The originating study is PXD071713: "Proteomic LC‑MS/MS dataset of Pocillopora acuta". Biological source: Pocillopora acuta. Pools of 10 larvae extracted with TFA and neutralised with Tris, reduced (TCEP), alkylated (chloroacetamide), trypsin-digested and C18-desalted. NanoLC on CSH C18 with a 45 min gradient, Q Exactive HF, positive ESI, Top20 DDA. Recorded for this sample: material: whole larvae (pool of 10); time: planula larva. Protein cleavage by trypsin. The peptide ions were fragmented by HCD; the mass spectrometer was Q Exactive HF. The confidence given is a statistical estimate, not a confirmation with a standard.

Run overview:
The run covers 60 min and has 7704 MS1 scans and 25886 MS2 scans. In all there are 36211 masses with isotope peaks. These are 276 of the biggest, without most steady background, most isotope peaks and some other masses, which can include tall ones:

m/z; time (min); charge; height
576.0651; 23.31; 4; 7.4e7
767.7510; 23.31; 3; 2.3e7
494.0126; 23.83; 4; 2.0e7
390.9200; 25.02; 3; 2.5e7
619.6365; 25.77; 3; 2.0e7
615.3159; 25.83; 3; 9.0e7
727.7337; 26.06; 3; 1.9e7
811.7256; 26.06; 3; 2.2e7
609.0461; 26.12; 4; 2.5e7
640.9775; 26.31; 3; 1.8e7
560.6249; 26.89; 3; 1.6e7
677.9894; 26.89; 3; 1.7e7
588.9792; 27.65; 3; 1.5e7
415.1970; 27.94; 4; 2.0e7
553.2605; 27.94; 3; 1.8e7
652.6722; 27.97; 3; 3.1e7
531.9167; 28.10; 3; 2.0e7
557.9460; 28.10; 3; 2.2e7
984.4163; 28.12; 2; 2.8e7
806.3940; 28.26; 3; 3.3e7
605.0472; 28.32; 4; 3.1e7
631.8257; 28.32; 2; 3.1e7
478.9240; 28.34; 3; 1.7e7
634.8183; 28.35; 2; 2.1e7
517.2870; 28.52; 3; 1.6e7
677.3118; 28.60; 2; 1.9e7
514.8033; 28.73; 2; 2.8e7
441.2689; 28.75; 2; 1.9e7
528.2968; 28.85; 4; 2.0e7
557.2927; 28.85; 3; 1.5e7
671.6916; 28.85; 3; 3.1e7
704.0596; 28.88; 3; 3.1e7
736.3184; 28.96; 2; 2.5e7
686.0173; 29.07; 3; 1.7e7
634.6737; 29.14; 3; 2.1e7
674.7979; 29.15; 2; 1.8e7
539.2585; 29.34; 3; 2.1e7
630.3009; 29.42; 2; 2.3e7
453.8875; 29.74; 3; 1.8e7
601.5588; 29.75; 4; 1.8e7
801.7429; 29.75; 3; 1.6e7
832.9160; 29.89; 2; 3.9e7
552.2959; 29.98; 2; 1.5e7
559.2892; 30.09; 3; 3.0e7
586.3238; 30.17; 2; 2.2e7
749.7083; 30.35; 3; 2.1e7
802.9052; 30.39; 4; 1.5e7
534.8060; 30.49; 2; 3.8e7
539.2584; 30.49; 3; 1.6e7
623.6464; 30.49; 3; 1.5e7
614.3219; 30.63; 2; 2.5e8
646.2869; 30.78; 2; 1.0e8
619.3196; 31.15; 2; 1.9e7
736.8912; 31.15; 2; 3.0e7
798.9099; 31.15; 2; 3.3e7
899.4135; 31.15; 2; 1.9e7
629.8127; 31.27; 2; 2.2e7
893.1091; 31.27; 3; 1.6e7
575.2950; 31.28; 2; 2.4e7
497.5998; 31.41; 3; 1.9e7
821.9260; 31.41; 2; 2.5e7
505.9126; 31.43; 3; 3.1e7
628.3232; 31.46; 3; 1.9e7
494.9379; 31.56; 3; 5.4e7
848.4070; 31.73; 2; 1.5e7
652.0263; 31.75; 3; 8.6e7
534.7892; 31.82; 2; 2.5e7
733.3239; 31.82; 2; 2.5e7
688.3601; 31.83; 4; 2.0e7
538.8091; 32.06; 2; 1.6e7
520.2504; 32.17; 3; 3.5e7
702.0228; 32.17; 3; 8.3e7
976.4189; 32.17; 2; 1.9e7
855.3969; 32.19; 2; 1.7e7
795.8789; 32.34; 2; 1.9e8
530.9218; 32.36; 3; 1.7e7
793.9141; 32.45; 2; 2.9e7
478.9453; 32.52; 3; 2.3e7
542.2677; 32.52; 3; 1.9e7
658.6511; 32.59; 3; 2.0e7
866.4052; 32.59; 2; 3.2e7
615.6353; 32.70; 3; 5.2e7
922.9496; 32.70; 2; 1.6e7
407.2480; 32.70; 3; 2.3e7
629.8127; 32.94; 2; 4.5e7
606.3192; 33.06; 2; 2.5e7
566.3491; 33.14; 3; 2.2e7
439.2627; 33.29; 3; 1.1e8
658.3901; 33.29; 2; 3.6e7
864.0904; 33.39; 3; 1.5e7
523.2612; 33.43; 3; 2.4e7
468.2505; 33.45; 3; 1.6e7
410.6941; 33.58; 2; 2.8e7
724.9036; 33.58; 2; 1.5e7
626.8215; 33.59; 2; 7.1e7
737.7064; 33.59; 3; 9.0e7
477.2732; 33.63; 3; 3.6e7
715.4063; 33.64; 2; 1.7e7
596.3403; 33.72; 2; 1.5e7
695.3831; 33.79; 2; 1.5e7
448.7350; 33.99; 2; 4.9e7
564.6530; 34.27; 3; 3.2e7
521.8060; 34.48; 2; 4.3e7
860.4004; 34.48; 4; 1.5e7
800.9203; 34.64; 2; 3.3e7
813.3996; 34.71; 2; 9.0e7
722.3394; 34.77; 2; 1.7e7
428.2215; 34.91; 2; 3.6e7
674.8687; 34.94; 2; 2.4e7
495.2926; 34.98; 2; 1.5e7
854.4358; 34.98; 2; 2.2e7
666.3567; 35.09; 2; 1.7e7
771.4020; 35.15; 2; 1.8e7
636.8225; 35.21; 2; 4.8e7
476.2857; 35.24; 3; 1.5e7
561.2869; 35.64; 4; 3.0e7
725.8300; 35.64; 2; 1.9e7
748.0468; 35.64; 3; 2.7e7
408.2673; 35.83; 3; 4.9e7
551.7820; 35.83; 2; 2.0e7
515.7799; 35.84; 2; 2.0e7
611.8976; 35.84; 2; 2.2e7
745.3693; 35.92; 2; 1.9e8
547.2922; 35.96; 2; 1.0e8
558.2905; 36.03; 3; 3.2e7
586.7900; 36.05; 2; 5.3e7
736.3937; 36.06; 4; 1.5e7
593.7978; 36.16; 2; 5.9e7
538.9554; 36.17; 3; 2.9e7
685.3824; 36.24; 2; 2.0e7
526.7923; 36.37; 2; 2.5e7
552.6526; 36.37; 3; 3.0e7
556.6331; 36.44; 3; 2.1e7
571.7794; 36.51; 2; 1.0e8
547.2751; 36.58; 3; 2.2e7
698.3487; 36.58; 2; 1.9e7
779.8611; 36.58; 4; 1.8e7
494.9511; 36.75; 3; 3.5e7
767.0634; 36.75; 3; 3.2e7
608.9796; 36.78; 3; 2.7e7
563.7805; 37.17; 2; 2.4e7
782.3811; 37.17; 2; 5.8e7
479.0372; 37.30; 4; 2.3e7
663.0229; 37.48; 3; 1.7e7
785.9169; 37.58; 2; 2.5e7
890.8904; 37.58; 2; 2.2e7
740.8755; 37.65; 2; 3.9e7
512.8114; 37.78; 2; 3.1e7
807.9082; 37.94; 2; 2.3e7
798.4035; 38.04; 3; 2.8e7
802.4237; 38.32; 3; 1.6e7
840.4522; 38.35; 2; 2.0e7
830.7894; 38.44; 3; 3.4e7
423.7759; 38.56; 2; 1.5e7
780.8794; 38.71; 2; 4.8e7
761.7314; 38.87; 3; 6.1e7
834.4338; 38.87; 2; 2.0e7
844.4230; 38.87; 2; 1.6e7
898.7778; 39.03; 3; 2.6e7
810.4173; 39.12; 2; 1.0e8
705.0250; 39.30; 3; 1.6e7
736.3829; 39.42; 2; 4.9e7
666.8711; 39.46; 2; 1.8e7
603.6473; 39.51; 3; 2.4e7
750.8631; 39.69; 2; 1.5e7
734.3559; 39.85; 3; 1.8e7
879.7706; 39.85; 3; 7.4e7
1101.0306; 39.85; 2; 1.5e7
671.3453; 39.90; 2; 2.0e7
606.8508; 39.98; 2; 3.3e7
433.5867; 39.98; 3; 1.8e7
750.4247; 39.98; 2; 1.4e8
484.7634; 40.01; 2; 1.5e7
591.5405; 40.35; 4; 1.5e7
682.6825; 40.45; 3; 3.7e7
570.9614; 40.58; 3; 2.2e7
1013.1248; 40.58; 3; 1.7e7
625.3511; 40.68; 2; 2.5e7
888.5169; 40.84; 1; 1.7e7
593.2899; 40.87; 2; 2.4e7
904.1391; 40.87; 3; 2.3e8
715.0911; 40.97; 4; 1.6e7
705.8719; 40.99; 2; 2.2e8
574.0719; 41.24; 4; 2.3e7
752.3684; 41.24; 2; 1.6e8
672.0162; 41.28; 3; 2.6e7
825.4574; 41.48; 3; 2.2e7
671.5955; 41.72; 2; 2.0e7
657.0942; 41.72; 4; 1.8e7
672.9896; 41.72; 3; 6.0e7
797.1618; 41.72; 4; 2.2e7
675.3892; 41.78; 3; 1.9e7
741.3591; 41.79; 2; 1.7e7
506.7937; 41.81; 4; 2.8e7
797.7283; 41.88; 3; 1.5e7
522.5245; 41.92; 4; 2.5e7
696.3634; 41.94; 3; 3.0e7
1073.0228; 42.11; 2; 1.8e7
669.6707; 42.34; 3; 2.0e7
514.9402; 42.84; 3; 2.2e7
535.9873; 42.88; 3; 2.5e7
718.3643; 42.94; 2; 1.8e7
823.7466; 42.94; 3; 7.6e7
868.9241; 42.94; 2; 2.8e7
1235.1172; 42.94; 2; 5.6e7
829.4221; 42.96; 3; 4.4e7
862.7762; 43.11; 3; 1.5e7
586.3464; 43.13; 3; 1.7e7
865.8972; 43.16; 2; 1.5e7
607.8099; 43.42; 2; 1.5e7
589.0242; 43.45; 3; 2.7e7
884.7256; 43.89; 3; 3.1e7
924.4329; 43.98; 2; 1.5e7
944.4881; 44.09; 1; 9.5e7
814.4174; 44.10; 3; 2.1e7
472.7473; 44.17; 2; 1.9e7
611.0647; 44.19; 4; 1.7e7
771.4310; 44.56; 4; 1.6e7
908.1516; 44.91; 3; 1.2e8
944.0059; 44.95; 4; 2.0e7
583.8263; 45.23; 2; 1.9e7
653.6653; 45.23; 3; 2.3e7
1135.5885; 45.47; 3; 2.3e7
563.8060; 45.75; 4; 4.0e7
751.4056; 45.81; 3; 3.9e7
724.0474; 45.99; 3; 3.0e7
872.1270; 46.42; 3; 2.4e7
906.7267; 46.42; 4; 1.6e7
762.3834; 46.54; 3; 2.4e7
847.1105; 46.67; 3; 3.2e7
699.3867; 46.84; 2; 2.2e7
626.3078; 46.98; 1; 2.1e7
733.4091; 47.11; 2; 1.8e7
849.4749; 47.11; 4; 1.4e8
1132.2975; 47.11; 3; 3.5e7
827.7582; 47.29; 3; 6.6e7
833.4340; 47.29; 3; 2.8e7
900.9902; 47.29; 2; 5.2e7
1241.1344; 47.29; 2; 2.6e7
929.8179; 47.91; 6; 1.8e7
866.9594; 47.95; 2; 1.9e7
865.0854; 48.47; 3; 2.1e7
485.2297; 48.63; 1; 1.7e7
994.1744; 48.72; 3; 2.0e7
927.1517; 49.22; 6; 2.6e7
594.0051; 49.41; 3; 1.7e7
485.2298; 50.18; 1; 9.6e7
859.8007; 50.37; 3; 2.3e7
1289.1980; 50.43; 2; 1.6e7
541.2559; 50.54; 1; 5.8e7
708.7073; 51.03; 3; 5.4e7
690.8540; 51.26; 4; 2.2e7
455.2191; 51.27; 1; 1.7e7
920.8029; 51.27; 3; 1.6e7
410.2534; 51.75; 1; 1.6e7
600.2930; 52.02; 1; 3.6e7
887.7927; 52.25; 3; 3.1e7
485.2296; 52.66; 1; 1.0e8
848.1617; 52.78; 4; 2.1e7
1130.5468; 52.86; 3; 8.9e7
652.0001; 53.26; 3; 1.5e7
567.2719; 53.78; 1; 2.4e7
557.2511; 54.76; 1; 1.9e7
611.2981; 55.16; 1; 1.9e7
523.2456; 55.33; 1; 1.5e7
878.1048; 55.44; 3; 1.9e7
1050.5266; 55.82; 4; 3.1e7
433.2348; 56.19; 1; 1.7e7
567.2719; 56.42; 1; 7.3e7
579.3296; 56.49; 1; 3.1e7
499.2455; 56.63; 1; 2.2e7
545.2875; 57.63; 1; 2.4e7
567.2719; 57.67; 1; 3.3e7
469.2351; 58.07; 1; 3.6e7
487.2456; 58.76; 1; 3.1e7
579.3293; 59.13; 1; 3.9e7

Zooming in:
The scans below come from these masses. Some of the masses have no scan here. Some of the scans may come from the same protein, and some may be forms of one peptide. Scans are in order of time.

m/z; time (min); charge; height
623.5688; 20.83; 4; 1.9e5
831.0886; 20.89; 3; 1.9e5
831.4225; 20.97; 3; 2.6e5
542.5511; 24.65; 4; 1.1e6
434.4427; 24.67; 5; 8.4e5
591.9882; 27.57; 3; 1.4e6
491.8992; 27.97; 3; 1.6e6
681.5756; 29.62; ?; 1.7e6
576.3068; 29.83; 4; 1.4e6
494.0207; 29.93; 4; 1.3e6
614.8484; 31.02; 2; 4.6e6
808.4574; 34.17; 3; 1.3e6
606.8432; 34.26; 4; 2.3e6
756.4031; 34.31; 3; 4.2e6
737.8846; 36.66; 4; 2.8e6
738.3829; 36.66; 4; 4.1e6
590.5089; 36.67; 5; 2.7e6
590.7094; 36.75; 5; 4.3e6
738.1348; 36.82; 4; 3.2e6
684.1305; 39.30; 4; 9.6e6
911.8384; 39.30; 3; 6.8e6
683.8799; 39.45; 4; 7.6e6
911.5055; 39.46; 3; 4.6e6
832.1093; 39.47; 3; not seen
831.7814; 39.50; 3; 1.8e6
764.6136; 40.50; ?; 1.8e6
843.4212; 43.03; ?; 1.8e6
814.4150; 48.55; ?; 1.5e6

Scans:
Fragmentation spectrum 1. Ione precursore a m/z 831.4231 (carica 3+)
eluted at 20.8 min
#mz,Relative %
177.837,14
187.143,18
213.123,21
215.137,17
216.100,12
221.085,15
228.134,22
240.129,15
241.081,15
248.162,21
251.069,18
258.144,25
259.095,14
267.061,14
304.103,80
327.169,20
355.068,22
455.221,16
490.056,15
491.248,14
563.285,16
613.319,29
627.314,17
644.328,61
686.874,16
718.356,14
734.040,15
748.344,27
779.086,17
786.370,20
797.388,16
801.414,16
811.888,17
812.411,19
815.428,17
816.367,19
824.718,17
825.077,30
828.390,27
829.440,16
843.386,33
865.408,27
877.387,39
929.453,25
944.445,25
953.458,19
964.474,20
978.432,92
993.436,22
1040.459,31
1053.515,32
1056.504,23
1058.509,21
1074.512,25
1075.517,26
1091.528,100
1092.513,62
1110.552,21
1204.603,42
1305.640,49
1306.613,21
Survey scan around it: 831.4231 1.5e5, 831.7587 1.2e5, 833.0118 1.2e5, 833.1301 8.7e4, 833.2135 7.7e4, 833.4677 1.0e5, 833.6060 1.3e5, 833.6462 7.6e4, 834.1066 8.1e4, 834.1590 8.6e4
Proposed peptides:
  SAVQSVKDENKTILTEEQNETK picked at isotope +1	confident
Explained peaks: y9 (1091.528); y8 (978.432); b12++ (644.328); y11 (1305.640); y10 (1204.603); y7 (877.387); y18++ (1053.515); precursor-H2O+++ (825.077); y6 (748.344); b3 (258.144); b10 (1058.509); y2 (248.162); b8 (815.428); b5-H2O (455.221); b3-H2O (240.129); y4 (491.248)

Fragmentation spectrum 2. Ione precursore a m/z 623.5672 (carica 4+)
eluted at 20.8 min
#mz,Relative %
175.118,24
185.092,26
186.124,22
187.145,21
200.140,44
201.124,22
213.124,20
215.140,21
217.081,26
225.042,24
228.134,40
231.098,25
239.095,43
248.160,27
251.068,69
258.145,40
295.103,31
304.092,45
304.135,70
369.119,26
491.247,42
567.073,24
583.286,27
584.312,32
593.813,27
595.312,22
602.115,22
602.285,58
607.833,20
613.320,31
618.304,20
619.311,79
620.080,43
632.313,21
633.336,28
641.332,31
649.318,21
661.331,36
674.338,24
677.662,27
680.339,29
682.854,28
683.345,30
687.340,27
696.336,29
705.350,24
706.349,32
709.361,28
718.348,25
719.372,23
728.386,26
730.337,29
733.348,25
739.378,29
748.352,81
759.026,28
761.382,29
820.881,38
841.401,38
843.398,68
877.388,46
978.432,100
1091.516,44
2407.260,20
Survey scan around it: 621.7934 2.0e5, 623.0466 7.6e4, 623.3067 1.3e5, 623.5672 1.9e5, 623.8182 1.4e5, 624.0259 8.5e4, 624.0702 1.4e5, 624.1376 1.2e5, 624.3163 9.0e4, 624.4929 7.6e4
Proposed peptides:
  SAVQSVKDENKTILTEEQNETK	fairly confident
Explained peaks: y8 (978.432); y6 (748.352); y5 (619.311); y5-NH3 (602.285); y7 (877.388); y9 (1091.516); y4 (491.247); b3 (258.145); y6-H2O (730.337); y2 (248.160); b11++ (593.813)

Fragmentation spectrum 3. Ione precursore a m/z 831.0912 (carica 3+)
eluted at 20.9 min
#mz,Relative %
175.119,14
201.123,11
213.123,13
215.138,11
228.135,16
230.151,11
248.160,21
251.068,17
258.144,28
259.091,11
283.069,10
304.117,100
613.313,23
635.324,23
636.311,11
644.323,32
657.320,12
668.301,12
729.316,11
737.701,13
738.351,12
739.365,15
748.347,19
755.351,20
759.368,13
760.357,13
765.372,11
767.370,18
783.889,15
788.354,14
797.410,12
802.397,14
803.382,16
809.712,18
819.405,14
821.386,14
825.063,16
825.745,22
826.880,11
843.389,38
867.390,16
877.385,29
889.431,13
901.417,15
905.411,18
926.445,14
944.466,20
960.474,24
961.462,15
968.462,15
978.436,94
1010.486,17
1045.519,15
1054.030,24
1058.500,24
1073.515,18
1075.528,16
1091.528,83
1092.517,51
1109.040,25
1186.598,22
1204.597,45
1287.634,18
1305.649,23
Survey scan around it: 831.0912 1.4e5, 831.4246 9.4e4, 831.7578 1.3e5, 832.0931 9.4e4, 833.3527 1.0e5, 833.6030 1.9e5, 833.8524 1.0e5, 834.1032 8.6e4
Same neutral mass as scan 2, at another charge and at about the same time. Recurring here: that scan's b3, y2, y6, y7, y8 and y9.
Proposed peptides:
  SAVQSVKDENKTILTEEQNETK	confident
Explained peaks: y8 (978.436); y9 (1091.528); y10 (1204.597); b12++ (644.323); y7 (877.385); b3 (258.144); y19-NH3++ (1109.040); y16++ (960.474); b10 (1058.500); y11 (1305.649); b12-H2O++ (635.324); b11 (1186.598); y2 (248.160); b9 (944.466); y6 (748.347); y9-H2O (1073.515); b12 (1287.634); VQ internal (228.135); b9-H2O (926.445); b8-H2O (797.410); TI internal (215.138); EE internal (259.091); a3 (230.151)

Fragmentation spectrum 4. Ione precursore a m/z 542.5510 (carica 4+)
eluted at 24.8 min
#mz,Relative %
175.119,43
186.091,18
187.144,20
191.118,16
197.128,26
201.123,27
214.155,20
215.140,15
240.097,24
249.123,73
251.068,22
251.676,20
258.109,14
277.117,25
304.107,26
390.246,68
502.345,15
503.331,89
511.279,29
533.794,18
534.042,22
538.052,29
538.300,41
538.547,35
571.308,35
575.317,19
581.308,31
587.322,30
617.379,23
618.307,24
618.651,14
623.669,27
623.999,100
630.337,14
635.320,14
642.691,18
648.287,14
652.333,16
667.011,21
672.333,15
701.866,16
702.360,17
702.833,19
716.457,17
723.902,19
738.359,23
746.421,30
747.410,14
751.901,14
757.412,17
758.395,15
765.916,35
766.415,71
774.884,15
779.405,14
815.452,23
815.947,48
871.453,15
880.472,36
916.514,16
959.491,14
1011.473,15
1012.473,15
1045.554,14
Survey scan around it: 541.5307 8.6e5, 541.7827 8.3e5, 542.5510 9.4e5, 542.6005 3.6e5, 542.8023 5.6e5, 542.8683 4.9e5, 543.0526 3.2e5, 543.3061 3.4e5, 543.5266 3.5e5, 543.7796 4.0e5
Proposed peptides:
  QLTIHQSSVKEAENVLSKR	confident
Explained peaks: y4 (503.331); y3 (390.246); y1 (175.119); precursor-NH3++++ (538.300); b16-H2O++ (880.472); y15+++ (571.308); precursor-NH3++++ isotope (538.547); y10++ (587.322); precursor-H2O++++ (538.052); a2 (214.155); y13++ (723.902); y17+++ (642.691); y8 (916.514); b14-NH3++ (774.884); y14-NH3++ (779.405); y9 (1045.554)

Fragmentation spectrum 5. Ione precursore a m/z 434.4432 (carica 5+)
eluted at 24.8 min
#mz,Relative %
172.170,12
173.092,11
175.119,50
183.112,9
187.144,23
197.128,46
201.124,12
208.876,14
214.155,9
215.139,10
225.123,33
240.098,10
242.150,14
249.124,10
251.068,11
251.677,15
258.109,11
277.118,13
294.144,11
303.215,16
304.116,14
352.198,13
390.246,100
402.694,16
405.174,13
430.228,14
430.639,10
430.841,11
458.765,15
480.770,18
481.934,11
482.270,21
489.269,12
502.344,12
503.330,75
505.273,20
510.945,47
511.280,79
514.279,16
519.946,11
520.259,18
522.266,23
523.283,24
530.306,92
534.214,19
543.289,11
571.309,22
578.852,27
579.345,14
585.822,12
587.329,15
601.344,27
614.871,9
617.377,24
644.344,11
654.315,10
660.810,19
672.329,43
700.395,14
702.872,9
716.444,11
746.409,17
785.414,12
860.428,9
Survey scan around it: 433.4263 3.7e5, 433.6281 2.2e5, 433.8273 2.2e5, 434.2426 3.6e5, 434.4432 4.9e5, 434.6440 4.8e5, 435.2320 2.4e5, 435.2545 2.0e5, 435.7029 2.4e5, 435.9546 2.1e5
Proposed peptides:
  QLTIHQSSVKEAENVLSKR picked at isotope +1	confident
Explained peaks: y3 (390.246); y4 (503.330); y1 (175.119); b2-NH3 (225.123); y9++ (523.283); y15+++ (571.309); y9-H2O++ (514.279); y2 (303.215); y8++ (458.765); y10++ (587.329); b2 (242.150); b6-H2O++ (352.198); y6 (716.444); precursor-NH3^5 (430.841); precursor-H2O^5 (430.639); a2 (214.155)

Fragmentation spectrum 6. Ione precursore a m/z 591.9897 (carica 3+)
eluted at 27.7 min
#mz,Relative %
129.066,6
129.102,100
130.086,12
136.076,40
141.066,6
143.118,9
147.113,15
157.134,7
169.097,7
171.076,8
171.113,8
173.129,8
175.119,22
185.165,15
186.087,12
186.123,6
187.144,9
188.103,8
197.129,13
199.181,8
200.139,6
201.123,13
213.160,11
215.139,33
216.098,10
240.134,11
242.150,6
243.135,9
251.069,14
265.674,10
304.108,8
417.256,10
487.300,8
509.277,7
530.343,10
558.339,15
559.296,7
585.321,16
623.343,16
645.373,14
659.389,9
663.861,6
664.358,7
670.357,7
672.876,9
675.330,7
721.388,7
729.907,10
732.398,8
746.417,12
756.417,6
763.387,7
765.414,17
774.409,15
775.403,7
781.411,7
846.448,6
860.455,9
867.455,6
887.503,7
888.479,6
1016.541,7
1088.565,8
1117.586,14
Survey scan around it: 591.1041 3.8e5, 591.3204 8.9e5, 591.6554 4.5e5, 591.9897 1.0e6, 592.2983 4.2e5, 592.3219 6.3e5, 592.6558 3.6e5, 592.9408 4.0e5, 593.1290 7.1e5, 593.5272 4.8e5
Proposed peptides:
  NTTLQKDLNSTAQALR	fairly confident
Explained peaks: y1 (175.119); y5 (558.339); y7 (746.417); b2 (216.098); y12++ (672.876); y6 (659.389); y8 (860.455); a2 (188.103); y4 (487.300); y10 (1088.565); y12-NH3++ (664.358); y12-H2O++ (663.861)

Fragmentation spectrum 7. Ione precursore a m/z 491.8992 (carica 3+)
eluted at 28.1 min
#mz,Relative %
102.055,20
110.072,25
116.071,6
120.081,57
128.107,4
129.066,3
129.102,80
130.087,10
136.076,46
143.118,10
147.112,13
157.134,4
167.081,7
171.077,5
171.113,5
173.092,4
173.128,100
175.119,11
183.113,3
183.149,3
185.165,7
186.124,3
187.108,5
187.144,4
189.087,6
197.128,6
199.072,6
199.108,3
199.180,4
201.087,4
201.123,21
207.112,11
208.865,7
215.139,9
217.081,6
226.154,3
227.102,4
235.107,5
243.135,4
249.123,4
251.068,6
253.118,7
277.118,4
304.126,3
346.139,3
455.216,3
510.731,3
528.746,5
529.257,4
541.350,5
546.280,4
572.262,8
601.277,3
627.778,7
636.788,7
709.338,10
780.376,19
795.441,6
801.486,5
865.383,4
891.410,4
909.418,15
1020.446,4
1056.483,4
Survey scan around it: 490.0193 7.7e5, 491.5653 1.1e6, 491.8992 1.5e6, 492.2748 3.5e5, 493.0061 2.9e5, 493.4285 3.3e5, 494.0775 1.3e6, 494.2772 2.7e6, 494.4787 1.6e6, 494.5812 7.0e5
Proposed peptides:
  SLESFEAYRHYA picked at isotope +1	confident
Explained peaks: a2 (173.128); imm. F (120.081); imm. Y (136.076); imm. H (110.072); b2 (201.123); imm. E (102.055); y6 (780.376); y7 (909.418); y5 (709.338); LE-CO internal (215.139); y9++ (572.262); y2 (253.118); y10++ (636.788); y10-H2O++ (627.778); ES-CO internal (189.087); ES internal (217.081); ES-H2O internal (199.072); y2-H2O (235.107); y8++ (528.746); LE internal (243.135); FE internal (277.118); y8 (1056.483); FE-CO internal (249.123); y4 (546.280); EA internal (201.087); EA-CO internal (173.092); y7-H2O (891.410); y4-NH3 (529.257); b2-H2O (183.113); y7++ (455.216)

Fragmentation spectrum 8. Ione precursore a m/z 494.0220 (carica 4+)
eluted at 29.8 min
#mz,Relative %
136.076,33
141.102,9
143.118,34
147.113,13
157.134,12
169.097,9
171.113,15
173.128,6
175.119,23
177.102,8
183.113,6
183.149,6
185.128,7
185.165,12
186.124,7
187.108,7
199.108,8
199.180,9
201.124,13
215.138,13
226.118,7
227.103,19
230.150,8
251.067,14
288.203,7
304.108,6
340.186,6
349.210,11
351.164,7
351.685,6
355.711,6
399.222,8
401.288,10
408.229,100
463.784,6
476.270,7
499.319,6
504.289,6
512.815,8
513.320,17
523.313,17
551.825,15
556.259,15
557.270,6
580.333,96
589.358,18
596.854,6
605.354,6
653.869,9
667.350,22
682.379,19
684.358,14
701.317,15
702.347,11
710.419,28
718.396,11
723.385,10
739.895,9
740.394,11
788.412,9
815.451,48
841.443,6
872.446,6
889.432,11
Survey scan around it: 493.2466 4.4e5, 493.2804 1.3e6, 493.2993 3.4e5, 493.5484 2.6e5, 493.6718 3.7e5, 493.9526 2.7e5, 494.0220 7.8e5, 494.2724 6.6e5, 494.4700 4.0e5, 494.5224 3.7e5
Proposed peptides:
  TKPAPDGFGGPVRIEYIR	confident
Explained peaks: y10++ (580.333); imm. Y (136.076); y1 (175.119); b7 (667.350); y12++ (682.379); y8++ (523.313); y9++ (551.825); y8+++ (349.210); y13++ isotope (740.394); y11++ (653.869); y14++ (788.412); y13++ (739.895); b2 (230.150); y2 (288.203)

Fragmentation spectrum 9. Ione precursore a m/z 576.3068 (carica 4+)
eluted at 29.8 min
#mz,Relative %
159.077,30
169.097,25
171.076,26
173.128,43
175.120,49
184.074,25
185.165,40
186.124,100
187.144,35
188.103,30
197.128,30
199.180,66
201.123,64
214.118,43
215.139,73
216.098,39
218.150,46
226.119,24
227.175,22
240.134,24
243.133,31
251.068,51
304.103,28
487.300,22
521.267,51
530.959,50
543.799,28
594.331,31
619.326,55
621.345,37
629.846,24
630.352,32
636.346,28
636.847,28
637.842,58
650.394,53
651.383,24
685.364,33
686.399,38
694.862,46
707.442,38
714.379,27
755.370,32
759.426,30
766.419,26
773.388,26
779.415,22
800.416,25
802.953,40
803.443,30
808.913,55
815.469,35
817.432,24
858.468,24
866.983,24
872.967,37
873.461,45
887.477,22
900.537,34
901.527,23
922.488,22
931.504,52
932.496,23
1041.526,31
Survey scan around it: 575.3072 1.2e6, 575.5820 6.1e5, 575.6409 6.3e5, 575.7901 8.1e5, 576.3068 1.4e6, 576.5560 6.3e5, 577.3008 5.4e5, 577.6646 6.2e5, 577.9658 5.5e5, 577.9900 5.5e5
Proposed peptides:
  NTTLQKDLNSTAQALRAEEAK	confident
Explained peaks: y2-NH3 (201.123); y12++ (637.842); y15++ (808.913); y2 (218.150); y13++ (694.862); y16++ isotope (873.461); b2 (216.098); y16++ (872.967); y6-H2O (685.364); y11++ (594.331); a2 (188.103); y10++ (543.799); b15++ (800.416); y8 (887.477)

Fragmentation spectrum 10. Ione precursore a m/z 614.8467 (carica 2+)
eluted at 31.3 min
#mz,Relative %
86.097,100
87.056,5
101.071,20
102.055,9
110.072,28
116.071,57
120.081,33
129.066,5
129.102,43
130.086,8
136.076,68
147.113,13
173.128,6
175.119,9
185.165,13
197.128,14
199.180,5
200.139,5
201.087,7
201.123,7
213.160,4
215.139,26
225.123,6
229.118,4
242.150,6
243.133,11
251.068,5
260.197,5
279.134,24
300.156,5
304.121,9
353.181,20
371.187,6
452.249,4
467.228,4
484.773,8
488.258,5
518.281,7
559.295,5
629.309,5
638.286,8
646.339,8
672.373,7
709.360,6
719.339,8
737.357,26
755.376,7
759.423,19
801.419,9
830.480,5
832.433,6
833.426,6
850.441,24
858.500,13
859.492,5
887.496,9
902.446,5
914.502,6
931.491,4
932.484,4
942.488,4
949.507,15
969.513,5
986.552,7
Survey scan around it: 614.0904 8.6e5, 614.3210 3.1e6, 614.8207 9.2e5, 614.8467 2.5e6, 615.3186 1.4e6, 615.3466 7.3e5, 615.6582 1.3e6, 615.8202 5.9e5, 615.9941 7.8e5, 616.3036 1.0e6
Proposed peptides:
  EIQVLQEELK	fairly confident
Explained peaks: imm. L/I (86.097); y1-H2O (129.102); a2 (215.139); b3-H2O (353.181); imm. Q (101.071); y6 (759.423); y1 (147.113); y7 (858.500); b2 (243.133); a1 (102.055); y5 (646.339); y1-NH3 (130.086); y8-H2O++ (484.773); y4 (518.281); y8 (986.552); b2-H2O (225.123); y2 (260.197); y5-NH3 (629.309); b4-H2O (452.249)
Looks chimeric with: ESLHGNVIVYP/2 at m/z 614.32, with y1 (116.071); y2 (279.134); b4 (467.228); b6 (638.286); b7 (737.357); b8 (850.441); b9 (949.507)

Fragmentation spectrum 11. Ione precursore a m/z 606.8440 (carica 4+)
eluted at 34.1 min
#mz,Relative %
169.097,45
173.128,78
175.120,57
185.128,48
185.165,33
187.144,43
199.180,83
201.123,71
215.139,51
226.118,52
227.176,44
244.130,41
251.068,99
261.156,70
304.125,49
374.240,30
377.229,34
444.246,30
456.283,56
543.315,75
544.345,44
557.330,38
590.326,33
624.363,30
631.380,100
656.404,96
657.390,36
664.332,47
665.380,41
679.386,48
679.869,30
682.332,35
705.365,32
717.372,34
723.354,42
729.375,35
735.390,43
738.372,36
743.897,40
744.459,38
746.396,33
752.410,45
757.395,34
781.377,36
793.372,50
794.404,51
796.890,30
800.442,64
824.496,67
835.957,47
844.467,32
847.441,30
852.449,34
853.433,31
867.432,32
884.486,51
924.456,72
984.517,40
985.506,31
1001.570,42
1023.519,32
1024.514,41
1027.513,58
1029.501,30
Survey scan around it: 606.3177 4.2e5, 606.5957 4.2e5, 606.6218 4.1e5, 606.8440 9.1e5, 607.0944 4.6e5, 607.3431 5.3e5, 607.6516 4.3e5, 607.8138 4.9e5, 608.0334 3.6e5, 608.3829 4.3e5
Proposed peptides:
  TVKDVLPALENNKEQISGLINK picked at isotope +1	confident
Explained peaks: y6 (631.380); b6 (656.404); a2 (173.128); b5 (543.315); b2 (201.123); y2 (261.156); b8 (824.496); y14++ (800.442); KDVL internal (456.283); y16++ (884.486); y12++ (679.386); y15++ (835.957); y5 (544.345); y13-NH3++ (735.390); y9 (1001.570); y2-NH3 (244.130); y13++ (743.897); y7 (744.459); b7++ (377.229); y3 (374.240); b4 (444.246)

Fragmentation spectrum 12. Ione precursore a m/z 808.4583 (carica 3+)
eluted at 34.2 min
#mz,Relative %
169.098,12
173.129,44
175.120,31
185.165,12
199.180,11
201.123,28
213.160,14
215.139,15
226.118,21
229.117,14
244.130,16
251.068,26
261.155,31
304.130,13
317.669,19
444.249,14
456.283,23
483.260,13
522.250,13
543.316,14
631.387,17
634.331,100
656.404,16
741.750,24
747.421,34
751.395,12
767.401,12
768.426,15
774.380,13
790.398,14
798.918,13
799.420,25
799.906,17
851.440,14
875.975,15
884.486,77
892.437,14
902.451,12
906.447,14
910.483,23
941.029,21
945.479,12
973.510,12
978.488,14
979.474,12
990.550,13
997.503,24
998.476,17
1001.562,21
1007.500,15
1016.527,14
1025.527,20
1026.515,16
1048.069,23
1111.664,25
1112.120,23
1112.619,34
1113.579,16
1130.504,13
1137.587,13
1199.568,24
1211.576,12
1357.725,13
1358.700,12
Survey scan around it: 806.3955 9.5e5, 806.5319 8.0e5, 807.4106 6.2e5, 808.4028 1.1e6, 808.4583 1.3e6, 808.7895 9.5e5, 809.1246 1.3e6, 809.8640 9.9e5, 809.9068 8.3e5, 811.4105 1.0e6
Proposed peptides:
  TVKDVLPALENNKEQISGLINK	fairly confident
Explained peaks: y16++ (884.486); a2 (173.129); y10-NH3 (1112.619); y2 (261.155); b2 (201.123); y10-H2O (1111.664); y20+++ (741.750); y19++ (1048.069); y20++ (1112.120); KDVL internal (456.283); y9 (1001.562); y17++ (941.029); y6 (631.387); y2-NH3 (244.130); b6 (656.404); y16-NH3++ (875.975); b5 (543.316); b4 (444.249); y18++ (990.550); y12 (1357.725)

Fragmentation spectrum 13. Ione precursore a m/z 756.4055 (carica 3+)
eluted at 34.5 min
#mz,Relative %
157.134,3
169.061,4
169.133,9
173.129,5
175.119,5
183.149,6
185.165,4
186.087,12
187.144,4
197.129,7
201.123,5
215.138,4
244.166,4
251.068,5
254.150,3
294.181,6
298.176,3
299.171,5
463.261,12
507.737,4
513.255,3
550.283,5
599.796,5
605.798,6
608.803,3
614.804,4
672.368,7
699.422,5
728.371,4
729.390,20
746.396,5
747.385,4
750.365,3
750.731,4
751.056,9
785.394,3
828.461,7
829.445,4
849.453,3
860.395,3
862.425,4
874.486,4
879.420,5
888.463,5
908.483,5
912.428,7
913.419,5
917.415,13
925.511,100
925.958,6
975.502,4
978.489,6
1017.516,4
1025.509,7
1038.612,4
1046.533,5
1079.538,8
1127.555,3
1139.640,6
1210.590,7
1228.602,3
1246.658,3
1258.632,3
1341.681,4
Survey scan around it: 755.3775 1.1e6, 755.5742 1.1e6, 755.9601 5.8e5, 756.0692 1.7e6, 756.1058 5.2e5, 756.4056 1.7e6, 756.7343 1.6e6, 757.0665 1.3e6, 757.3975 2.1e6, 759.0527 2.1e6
Proposed peptides:
  LTTVGATVEFTVGDKPVNNFR picked at isotope +2	fairly confident
Explained peaks: b2-H2O (197.129); y17++ (925.958); y9 (1046.533); y16-H2O++ (888.463); y4 (550.283); y6 (746.396); y1 (175.119); b2 (215.138); y18++ (975.502); y7 (874.486); y19-NH3++ (1017.516); a2 (187.144); y11 (1246.658); b3-H2O (298.176); b17-H2O++ (849.453)

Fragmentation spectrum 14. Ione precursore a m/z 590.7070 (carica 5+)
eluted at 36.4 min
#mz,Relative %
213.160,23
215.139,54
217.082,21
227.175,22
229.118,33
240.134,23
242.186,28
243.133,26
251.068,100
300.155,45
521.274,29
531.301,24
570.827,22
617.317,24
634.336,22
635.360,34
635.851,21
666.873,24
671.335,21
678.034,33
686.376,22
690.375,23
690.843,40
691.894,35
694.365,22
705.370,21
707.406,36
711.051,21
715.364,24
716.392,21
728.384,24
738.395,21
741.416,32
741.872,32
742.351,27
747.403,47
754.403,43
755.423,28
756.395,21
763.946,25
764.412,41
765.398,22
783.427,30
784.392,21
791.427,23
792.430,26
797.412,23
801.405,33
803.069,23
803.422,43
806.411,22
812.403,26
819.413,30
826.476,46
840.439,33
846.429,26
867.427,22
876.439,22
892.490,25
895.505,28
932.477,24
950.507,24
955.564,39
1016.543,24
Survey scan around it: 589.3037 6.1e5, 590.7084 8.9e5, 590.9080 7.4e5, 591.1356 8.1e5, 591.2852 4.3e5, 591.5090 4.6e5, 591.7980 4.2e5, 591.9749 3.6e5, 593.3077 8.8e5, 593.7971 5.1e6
Proposed peptides:
  IGELEM(ox)EVNEHGIVIEALKGVEPDRR picked at isotope +1	leaning
  IGELEM(ox)EVN(deam)EHGIVIEALKGVEPDRR	doubtful
The 1 Da shift has two readings: isotope or deamidation.
Explained peaks, taking the likeliest candidate: y15++ (826.476); b3 (300.155); y12++ (691.894); y11++ (635.360); y18+++ (678.034); y13++ (741.416); y17-H2O++ (950.507); y18++ (1016.543); y10++ (570.827); y19+++ (711.051)

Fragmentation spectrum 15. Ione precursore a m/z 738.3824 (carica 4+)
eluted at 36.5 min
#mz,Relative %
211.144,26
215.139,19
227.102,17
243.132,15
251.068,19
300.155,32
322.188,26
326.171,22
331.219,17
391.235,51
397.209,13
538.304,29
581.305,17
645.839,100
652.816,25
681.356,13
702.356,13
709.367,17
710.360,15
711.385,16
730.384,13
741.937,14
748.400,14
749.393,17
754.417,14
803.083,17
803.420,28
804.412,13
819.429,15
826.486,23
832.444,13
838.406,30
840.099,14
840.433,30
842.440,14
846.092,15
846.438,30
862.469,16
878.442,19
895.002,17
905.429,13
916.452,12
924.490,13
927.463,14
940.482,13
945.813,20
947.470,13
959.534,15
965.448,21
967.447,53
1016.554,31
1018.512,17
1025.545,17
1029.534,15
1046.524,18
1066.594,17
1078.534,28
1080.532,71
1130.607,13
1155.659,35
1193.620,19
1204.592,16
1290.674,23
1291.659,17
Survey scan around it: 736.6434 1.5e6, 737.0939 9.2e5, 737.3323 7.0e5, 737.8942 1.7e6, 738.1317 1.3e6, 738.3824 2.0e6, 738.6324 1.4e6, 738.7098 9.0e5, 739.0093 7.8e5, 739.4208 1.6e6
Proposed peptides:
  IGELEM(ox)EVNEHGIVIEALKGVEPDRR picked at isotope +2	leaning
  IGELEM(ox)EVN(deam)EHGIVIEALKGVEPDRR picked at isotope +1	doubtful
The 1 Da shift has two readings: isotope or deamidation.
Explained peaks, taking the likeliest candidate: b20-H2O++ (1080.532); b3 (300.155); y18++ (1016.554); b15++ (840.433); y21+++ isotope (803.420); y15++ (826.486); VEP internal (326.171); y25+++ (945.813); y16++ (895.002); y21+++ (803.083); y2 (331.219); y22+++ (846.092); y17++ (959.534); y20++ (1130.607)

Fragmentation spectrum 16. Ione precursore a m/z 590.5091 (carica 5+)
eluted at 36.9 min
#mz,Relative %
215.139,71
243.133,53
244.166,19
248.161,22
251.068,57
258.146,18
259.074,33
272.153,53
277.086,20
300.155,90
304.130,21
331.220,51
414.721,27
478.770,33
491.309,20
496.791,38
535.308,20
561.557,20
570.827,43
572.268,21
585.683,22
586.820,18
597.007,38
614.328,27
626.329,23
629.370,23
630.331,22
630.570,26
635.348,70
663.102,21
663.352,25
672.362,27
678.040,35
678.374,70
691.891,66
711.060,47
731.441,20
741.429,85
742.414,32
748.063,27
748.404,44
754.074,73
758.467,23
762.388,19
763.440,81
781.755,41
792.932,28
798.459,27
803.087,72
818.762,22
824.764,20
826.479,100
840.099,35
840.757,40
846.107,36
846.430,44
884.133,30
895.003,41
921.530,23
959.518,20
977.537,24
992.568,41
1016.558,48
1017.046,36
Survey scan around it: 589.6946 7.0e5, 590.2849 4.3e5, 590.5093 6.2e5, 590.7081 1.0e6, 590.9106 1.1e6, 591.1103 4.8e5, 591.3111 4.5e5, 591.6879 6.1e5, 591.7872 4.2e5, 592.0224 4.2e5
Proposed peptides:
  IGELEM(ox)EVNEHGIVIEALKGVEPDRR	confident
Explained peaks: y15++ (826.479); b3 (300.155); y13++ (741.429); y20+++ (754.074); y21+++ (803.087); EL-CO internal (215.139); y18+++ isotope (678.374); y11++ (635.348); y12++ (691.891); EL internal (243.133); y4++ (272.153); y2 (331.220); y18++ (1016.558); y19+++ (711.060); y10++ (570.827); y16++ (895.003); y16+++ (597.007); y22+++ (846.107); y18+++ (678.040); y8++ (478.770); EM(ox)-H2O internal (259.074); y7++ (414.721); y17++ (959.518); EM(ox) internal (277.086); y9++ (535.308)

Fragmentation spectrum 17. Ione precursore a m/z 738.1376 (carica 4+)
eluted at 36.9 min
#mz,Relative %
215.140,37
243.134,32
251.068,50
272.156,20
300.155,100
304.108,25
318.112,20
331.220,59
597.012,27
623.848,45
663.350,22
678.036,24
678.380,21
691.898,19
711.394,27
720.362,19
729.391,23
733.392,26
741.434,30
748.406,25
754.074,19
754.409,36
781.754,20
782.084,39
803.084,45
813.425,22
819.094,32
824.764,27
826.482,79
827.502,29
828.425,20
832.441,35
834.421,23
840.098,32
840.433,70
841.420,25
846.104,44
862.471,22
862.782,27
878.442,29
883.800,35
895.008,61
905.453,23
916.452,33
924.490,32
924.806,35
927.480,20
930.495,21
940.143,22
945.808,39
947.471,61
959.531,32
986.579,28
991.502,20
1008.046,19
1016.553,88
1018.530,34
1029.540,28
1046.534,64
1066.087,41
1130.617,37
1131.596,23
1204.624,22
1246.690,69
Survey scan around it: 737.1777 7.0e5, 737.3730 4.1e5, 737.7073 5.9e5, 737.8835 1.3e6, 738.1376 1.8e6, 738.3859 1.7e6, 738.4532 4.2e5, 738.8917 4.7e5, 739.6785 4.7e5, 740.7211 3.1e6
Proposed peptides:
  IGELEM(ox)EVNEHGIVIEALKGVEPDRR picked at isotope +1	confident
Explained peaks: b3 (300.155); y18++ (1016.553); y15++ (826.482); b15++ (840.433); y16++ (895.008); y2 (331.220); y21+++ (803.084); y22+++ (846.104); y19++ (1066.087); y25+++ (945.808); EL-CO internal (215.140); y20++ (1130.617); y20+++ isotope (754.409); y23+++ (883.800); EL internal (243.134); y17++ (959.531); y13++ (741.434); y16+++ (597.012); precursor-H2O++++ (733.392); y18+++ (678.036); y4++ (272.156); y7 (828.425); y20+++ (754.074); y18-NH3++ (1008.046); y12++ (691.898)

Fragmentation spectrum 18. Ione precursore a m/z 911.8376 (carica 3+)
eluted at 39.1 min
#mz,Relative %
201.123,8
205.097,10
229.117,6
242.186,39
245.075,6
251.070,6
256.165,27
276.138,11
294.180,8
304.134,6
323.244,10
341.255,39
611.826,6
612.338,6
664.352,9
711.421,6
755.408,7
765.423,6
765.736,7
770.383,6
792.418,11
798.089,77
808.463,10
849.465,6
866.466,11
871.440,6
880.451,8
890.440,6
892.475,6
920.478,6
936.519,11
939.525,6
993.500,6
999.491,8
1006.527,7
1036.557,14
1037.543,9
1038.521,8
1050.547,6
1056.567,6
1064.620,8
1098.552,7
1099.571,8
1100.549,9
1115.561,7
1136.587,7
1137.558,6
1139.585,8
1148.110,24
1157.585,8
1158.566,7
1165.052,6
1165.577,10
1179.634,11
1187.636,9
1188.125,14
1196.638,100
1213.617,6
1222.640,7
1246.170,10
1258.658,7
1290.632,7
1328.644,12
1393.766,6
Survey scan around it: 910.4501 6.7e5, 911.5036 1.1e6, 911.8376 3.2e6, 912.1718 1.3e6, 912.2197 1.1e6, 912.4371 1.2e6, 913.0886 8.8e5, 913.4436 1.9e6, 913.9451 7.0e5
Proposed peptides:
  LKVPPSVNQFTQTLDKQTATQLFK picked at isotope +1	fairly confident
Explained peaks: y21++ (1196.638); y21+++ (798.089); b2 (242.186); b3 (341.255); y20++ (1148.110); y21-NH3++ (1188.125); y10 (1179.634); y8 (936.519); y22++ (1246.170); b3-H2O (323.244); y7 (808.463); y21-H2O++ (1187.636); y9 (1064.620); y2 (294.180); y20-NH3++ (1139.585); y19++ (1099.571); LD-CO internal (201.123); y17++ (1006.527); LD internal (229.117); y12 (1393.766)

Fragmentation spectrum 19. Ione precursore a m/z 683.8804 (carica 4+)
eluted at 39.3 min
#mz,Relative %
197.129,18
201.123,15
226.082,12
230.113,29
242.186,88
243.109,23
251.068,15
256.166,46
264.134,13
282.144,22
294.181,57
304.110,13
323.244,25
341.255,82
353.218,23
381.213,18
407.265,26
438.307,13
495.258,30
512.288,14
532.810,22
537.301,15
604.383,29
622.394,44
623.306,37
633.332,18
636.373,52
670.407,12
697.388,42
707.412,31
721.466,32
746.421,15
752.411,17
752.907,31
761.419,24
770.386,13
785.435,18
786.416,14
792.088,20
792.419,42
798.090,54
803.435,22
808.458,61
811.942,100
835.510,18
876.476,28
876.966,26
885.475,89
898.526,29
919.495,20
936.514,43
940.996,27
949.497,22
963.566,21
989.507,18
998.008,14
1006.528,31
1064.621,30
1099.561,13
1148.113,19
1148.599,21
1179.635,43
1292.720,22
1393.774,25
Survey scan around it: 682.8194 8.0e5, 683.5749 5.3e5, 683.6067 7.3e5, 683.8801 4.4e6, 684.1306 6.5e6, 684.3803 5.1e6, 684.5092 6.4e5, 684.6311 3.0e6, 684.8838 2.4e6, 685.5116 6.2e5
Proposed peptides:
  LKVPPSVNQFTQTLDKQTATQLFK	confident
Explained peaks: y14++ (811.942); y15++ (885.475); b2 (242.186); b3 (341.255); y7 (808.458); y2 (294.181); y21+++ (798.090); y5 (636.373); b6 (622.394); y8 (936.514); y10 (1179.635); y12++ (697.388); b7 (721.466); y17++ (1006.528); y6 (707.412); y13-NH3++ (752.907); y9 (1064.621); PPSVN internal (495.258); TQ internal (230.113); b6-H2O (604.383); y15-H2O++ (876.476); y16-NH3++ (940.996); y3 (407.265); y15-NH3++ (876.966); y12 (1393.774); b3-H2O (323.244); y13++ (761.419); NQ internal (243.109); y11 (1292.720); y9++ (532.810); y14-NH3++ (803.435); PPS internal (282.144); y16++ (949.497); b9 (963.566); y8-NH3 (919.495); y20++ (1148.113); VP internal (197.129); y16+++ (633.332); b8 (835.510); VPPS internal (381.213); y13-H2O++ (752.411); y17-NH3++ (998.008); PPS-H2O internal (264.134); b4 (438.307)

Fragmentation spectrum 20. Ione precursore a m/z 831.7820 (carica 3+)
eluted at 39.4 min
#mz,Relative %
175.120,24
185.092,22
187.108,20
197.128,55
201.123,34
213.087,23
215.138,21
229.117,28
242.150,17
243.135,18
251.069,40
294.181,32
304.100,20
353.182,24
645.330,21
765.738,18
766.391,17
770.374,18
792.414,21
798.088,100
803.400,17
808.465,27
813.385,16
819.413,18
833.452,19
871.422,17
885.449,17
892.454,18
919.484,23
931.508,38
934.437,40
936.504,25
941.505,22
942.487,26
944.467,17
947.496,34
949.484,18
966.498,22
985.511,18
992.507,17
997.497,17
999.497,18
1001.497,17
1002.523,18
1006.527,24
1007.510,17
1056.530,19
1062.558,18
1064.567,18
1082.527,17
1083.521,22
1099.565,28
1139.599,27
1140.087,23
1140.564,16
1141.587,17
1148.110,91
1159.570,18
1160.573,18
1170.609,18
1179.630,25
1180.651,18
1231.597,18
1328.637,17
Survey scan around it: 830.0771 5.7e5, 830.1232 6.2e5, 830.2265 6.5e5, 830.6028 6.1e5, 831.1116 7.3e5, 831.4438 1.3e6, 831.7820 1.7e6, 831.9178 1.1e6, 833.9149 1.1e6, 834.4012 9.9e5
Proposed peptides:
  VPPSVNQFTQTLDKQTATQLFK picked at isotope +2	fairly confident
Explained peaks: y21+++ (798.088); y20++ (1148.110); b2 (197.128); b3 (294.181); b20++ (1099.565); y7 (808.465); y20-NH3++ (1139.599); y8 (936.504); y10 (1179.630); y17++ (1006.527); y8-NH3 (919.484); y20+++ (765.738)

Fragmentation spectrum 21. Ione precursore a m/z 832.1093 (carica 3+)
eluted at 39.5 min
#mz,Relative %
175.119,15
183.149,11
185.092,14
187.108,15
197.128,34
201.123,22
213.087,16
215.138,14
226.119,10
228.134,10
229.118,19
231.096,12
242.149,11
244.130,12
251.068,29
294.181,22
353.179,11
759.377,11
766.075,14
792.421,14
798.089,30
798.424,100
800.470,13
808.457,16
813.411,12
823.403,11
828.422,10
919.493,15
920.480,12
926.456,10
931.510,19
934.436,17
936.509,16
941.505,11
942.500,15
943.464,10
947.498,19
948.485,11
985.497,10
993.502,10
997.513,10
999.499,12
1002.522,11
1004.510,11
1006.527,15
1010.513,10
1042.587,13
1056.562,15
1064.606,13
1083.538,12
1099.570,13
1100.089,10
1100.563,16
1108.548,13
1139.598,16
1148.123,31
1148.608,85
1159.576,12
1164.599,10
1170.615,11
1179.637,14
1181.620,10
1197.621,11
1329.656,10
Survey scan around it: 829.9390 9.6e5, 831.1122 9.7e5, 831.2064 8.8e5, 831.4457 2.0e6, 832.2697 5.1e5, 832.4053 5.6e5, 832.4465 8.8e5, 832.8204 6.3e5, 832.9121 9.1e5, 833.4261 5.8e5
Proposed peptides:
  VPPSVN(deam)QFTQTLDKQTATQLFK picked at isotope +2	tentative
  VPPSVNQFTQTLDKQTATQLFK picked at isotope +3	doubtful
  VPPSVNQFTQ(deam)TLDKQTATQLFK picked at isotope +2	doubtful
  VPPSVNQ(deam)FTQTLDKQTATQLFK picked at isotope +2	doubtful
The 1 Da shift has two readings: isotope or deamidation.
Explained peaks, taking the likeliest candidate: y20++ (1148.608); b2 (197.128); b3 (294.181); y20-H2O++ (1139.598); y8 (936.509); y7 (808.457); y8-NH3 (919.493); y18++ (1056.562); y10 (1179.637); y9 (1064.606); b21-H2O++ (1164.599); b20++ (1100.089)

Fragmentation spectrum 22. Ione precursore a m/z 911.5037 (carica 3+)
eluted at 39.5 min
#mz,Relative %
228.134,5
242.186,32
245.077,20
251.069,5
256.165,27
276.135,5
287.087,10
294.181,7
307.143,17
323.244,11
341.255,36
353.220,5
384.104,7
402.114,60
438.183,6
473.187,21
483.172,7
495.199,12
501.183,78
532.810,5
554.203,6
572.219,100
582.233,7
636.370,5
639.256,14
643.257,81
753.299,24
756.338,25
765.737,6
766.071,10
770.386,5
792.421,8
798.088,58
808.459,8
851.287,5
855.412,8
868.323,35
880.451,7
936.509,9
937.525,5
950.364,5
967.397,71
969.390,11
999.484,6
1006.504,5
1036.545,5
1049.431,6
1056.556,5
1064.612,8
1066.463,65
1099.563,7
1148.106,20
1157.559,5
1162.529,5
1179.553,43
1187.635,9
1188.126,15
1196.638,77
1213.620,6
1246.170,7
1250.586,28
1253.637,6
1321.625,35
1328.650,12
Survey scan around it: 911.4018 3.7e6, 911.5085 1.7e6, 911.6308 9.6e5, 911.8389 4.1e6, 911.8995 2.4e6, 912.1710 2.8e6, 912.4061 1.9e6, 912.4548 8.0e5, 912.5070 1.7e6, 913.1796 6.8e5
The same neutral mass as scan 19, in a different charge state and at about the same time. Shared peaks include scan 19's y2, y5, y7, y8, y9, y9++, y20++ and y21+++.
Proposed peptides:
  LKVPPSVNQFTQTLDKQTATQLFK	fairly confident
Explained peaks: y21++ (1196.638); y21+++ (798.088); b3 (341.255); b2 (242.186); y20++ (1148.106); y21-NH3++ (1188.126); b3-H2O (323.244); y21-H2O++ (1187.635); y8 (936.509); y9 (1064.612); y7 (808.459); y22++ (1246.170); y19++ (1099.563); y2 (294.181); y5 (636.370); y9++ (532.810)

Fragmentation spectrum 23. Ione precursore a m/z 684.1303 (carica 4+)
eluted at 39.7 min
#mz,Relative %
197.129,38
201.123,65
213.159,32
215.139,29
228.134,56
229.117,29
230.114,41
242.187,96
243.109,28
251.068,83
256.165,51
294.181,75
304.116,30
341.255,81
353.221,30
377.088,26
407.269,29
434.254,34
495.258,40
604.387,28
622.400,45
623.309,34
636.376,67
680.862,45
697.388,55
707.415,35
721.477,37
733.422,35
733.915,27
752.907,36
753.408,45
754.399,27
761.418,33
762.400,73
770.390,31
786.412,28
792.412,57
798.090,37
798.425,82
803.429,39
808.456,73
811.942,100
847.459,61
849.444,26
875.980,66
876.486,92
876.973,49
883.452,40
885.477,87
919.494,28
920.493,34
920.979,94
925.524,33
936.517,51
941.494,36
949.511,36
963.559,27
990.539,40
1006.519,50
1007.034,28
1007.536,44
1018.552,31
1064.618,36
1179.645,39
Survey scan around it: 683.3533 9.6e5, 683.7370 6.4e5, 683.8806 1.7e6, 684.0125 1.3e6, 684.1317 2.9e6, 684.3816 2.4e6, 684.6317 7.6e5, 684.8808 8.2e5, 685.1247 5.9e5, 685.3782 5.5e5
Proposed peptides:
  LKVPPSVNQFTQTLDKQTATQLFK picked at isotope +1	confident
Explained peaks: y14++ (811.942); b2 (242.187); y15-H2O++ (876.486); y15++ (885.477); y21+++ isotope (798.425); b3 (341.255); y2 (294.181); y7 (808.456); y5 (636.376); LD-CO internal (201.123); y12++ (697.388); y8 (936.517); y17++ (1006.519); y15-NH3++ (876.973); b6 (622.400); y13-NH3++ isotope (753.408); TQ internal (230.114); PPSVN internal (495.258); y14-NH3++ (803.429); y10 (1179.645); VP internal (197.129); y21+++ (798.090); y13-NH3++ (752.907); y9 (1064.618); y16++ (949.511); y6 (707.415); y8-NH3 isotope (920.493); y13++ (761.418); y3 (407.269); TL internal (215.139); LD internal (229.117); NQ internal (243.109); b6-H2O (604.387); y8-NH3 (919.494); b9 (963.559)

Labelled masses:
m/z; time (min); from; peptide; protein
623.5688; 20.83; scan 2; SAVQSVKDENKTILTEEQNETK; Annexin (A0AAU9WXR4)
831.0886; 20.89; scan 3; SAVQSVKDENKTILTEEQNETK; Annexin (A0AAU9WXR4)
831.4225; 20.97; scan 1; SAVQSVKDENKTILTEEQNETK picked at isotope +1; Annexin (A0AAU9WXR4)
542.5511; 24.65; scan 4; QLTIHQSSVKEAENVLSKR; Annexin (A0AAU9WXR4)
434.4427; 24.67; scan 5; QLTIHQSSVKEAENVLSKR picked at isotope +1; Annexin (A0AAU9WXR4)
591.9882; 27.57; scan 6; NTTLQKDLNSTAQALR; Annexin (A0AAU9WXR4)
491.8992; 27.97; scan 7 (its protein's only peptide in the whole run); SLESFEAYRHYA picked at isotope +1; Uncharacterized protein (A0A3M6UEH4) (rests on one peptide)
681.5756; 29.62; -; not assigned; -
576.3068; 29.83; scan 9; NTTLQKDLNSTAQALRAEEAK; Annexin (A0AAU9WXR4)
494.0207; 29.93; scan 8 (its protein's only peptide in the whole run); TKPAPDGFGGPVRIEYIR; Sushi, von Willebrand factor type A, EGF and pentraxin domain-containing protein 1 (A0A3M6UNN4) (rests on one peptide)
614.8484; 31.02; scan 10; EIQVLQEELK; Annexin (A0AAU9WXR4)
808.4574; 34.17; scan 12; TVKDVLPALENNKEQISGLINK; Prefoldin subunit 2 (A0A3M6TNW9)
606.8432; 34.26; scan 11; TVKDVLPALENNKEQISGLINK picked at isotope +1; Prefoldin subunit 2 (A0A3M6TNW9)
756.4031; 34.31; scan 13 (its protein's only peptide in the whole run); LTTVGATVEFTVGDKPVNNFR picked at isotope +2; GMP phosphodiesterase delta subunit domain-containing protein (A0A3M6UK37) (rests on one peptide)
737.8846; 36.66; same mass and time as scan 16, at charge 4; IGELEM(ox)EVNEHGIVIEALKGVEPDRR; Prefoldin subunit 2 (A0A3M6TNW9)
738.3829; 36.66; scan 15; IGELEM(ox)EVNEHGIVIEALKGVEPDRR picked at isotope +2 (uncertain); Prefoldin subunit 2 (A0A3M6TNW9)
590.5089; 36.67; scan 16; IGELEM(ox)EVNEHGIVIEALKGVEPDRR; Prefoldin subunit 2 (A0A3M6TNW9)
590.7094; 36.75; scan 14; IGELEM(ox)EVNEHGIVIEALKGVEPDRR picked at isotope +1 (uncertain); Prefoldin subunit 2 (A0A3M6TNW9)
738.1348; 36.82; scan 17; IGELEM(ox)EVNEHGIVIEALKGVEPDRR picked at isotope +1; Prefoldin subunit 2 (A0A3M6TNW9)
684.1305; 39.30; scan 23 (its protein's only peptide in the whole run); LKVPPSVNQFTQTLDKQTATQLFK picked at isotope +1; 60S ribosomal protein L7a (A0AAU9VTU9) (rests on one peptide)
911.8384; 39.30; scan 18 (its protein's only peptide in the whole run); LKVPPSVNQFTQTLDKQTATQLFK picked at isotope +1; 60S ribosomal protein L7a (A0AAU9VTU9) (rests on one peptide)
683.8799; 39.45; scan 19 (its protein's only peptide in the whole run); LKVPPSVNQFTQTLDKQTATQLFK; 60S ribosomal protein L7a (A0AAU9VTU9) (rests on one peptide)
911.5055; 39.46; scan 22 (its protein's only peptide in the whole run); LKVPPSVNQFTQTLDKQTATQLFK; 60S ribosomal protein L7a (A0AAU9VTU9) (rests on one peptide)
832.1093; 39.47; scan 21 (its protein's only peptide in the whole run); VPPSVN(deam)QFTQTLDKQTATQLFK picked at isotope +2 (uncertain); 60S ribosomal protein L7a (A0AAU9VTU9) (rests on one peptide)
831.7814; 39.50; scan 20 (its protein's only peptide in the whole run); VPPSVNQFTQTLDKQTATQLFK picked at isotope +2; 60S ribosomal protein L7a (A0AAU9VTU9) (rests on one peptide)
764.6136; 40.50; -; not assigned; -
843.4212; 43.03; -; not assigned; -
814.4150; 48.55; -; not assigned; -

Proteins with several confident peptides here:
- Scans 1, 2, 3, 4, 5, 6, 9 and 10: 5 peptides of Annexin (PMEA_00013081, A0AAU9WXR4, Pocillopora meandrina). These scans cover residues 433-451, 466-486, 549-558 and 739-760 of its 1426 residues.
- Scans 11, 12, 14, 15, 16 and 17: 2 peptides of Prefoldin subunit 2 (pdam_00001842, A0A3M6TNW9, Pocillopora damicornis). These scans cover residues 38-63 and 76-97 of its 148 residues.
- Scans 18, 19, 20, 21, 22 and 23: 2 peptides of 60S ribosomal protein L7a (PMEA_00021390, A0AAU9VTU9, Pocillopora meandrina). These scans cover residues 80-103 of its 269 residues.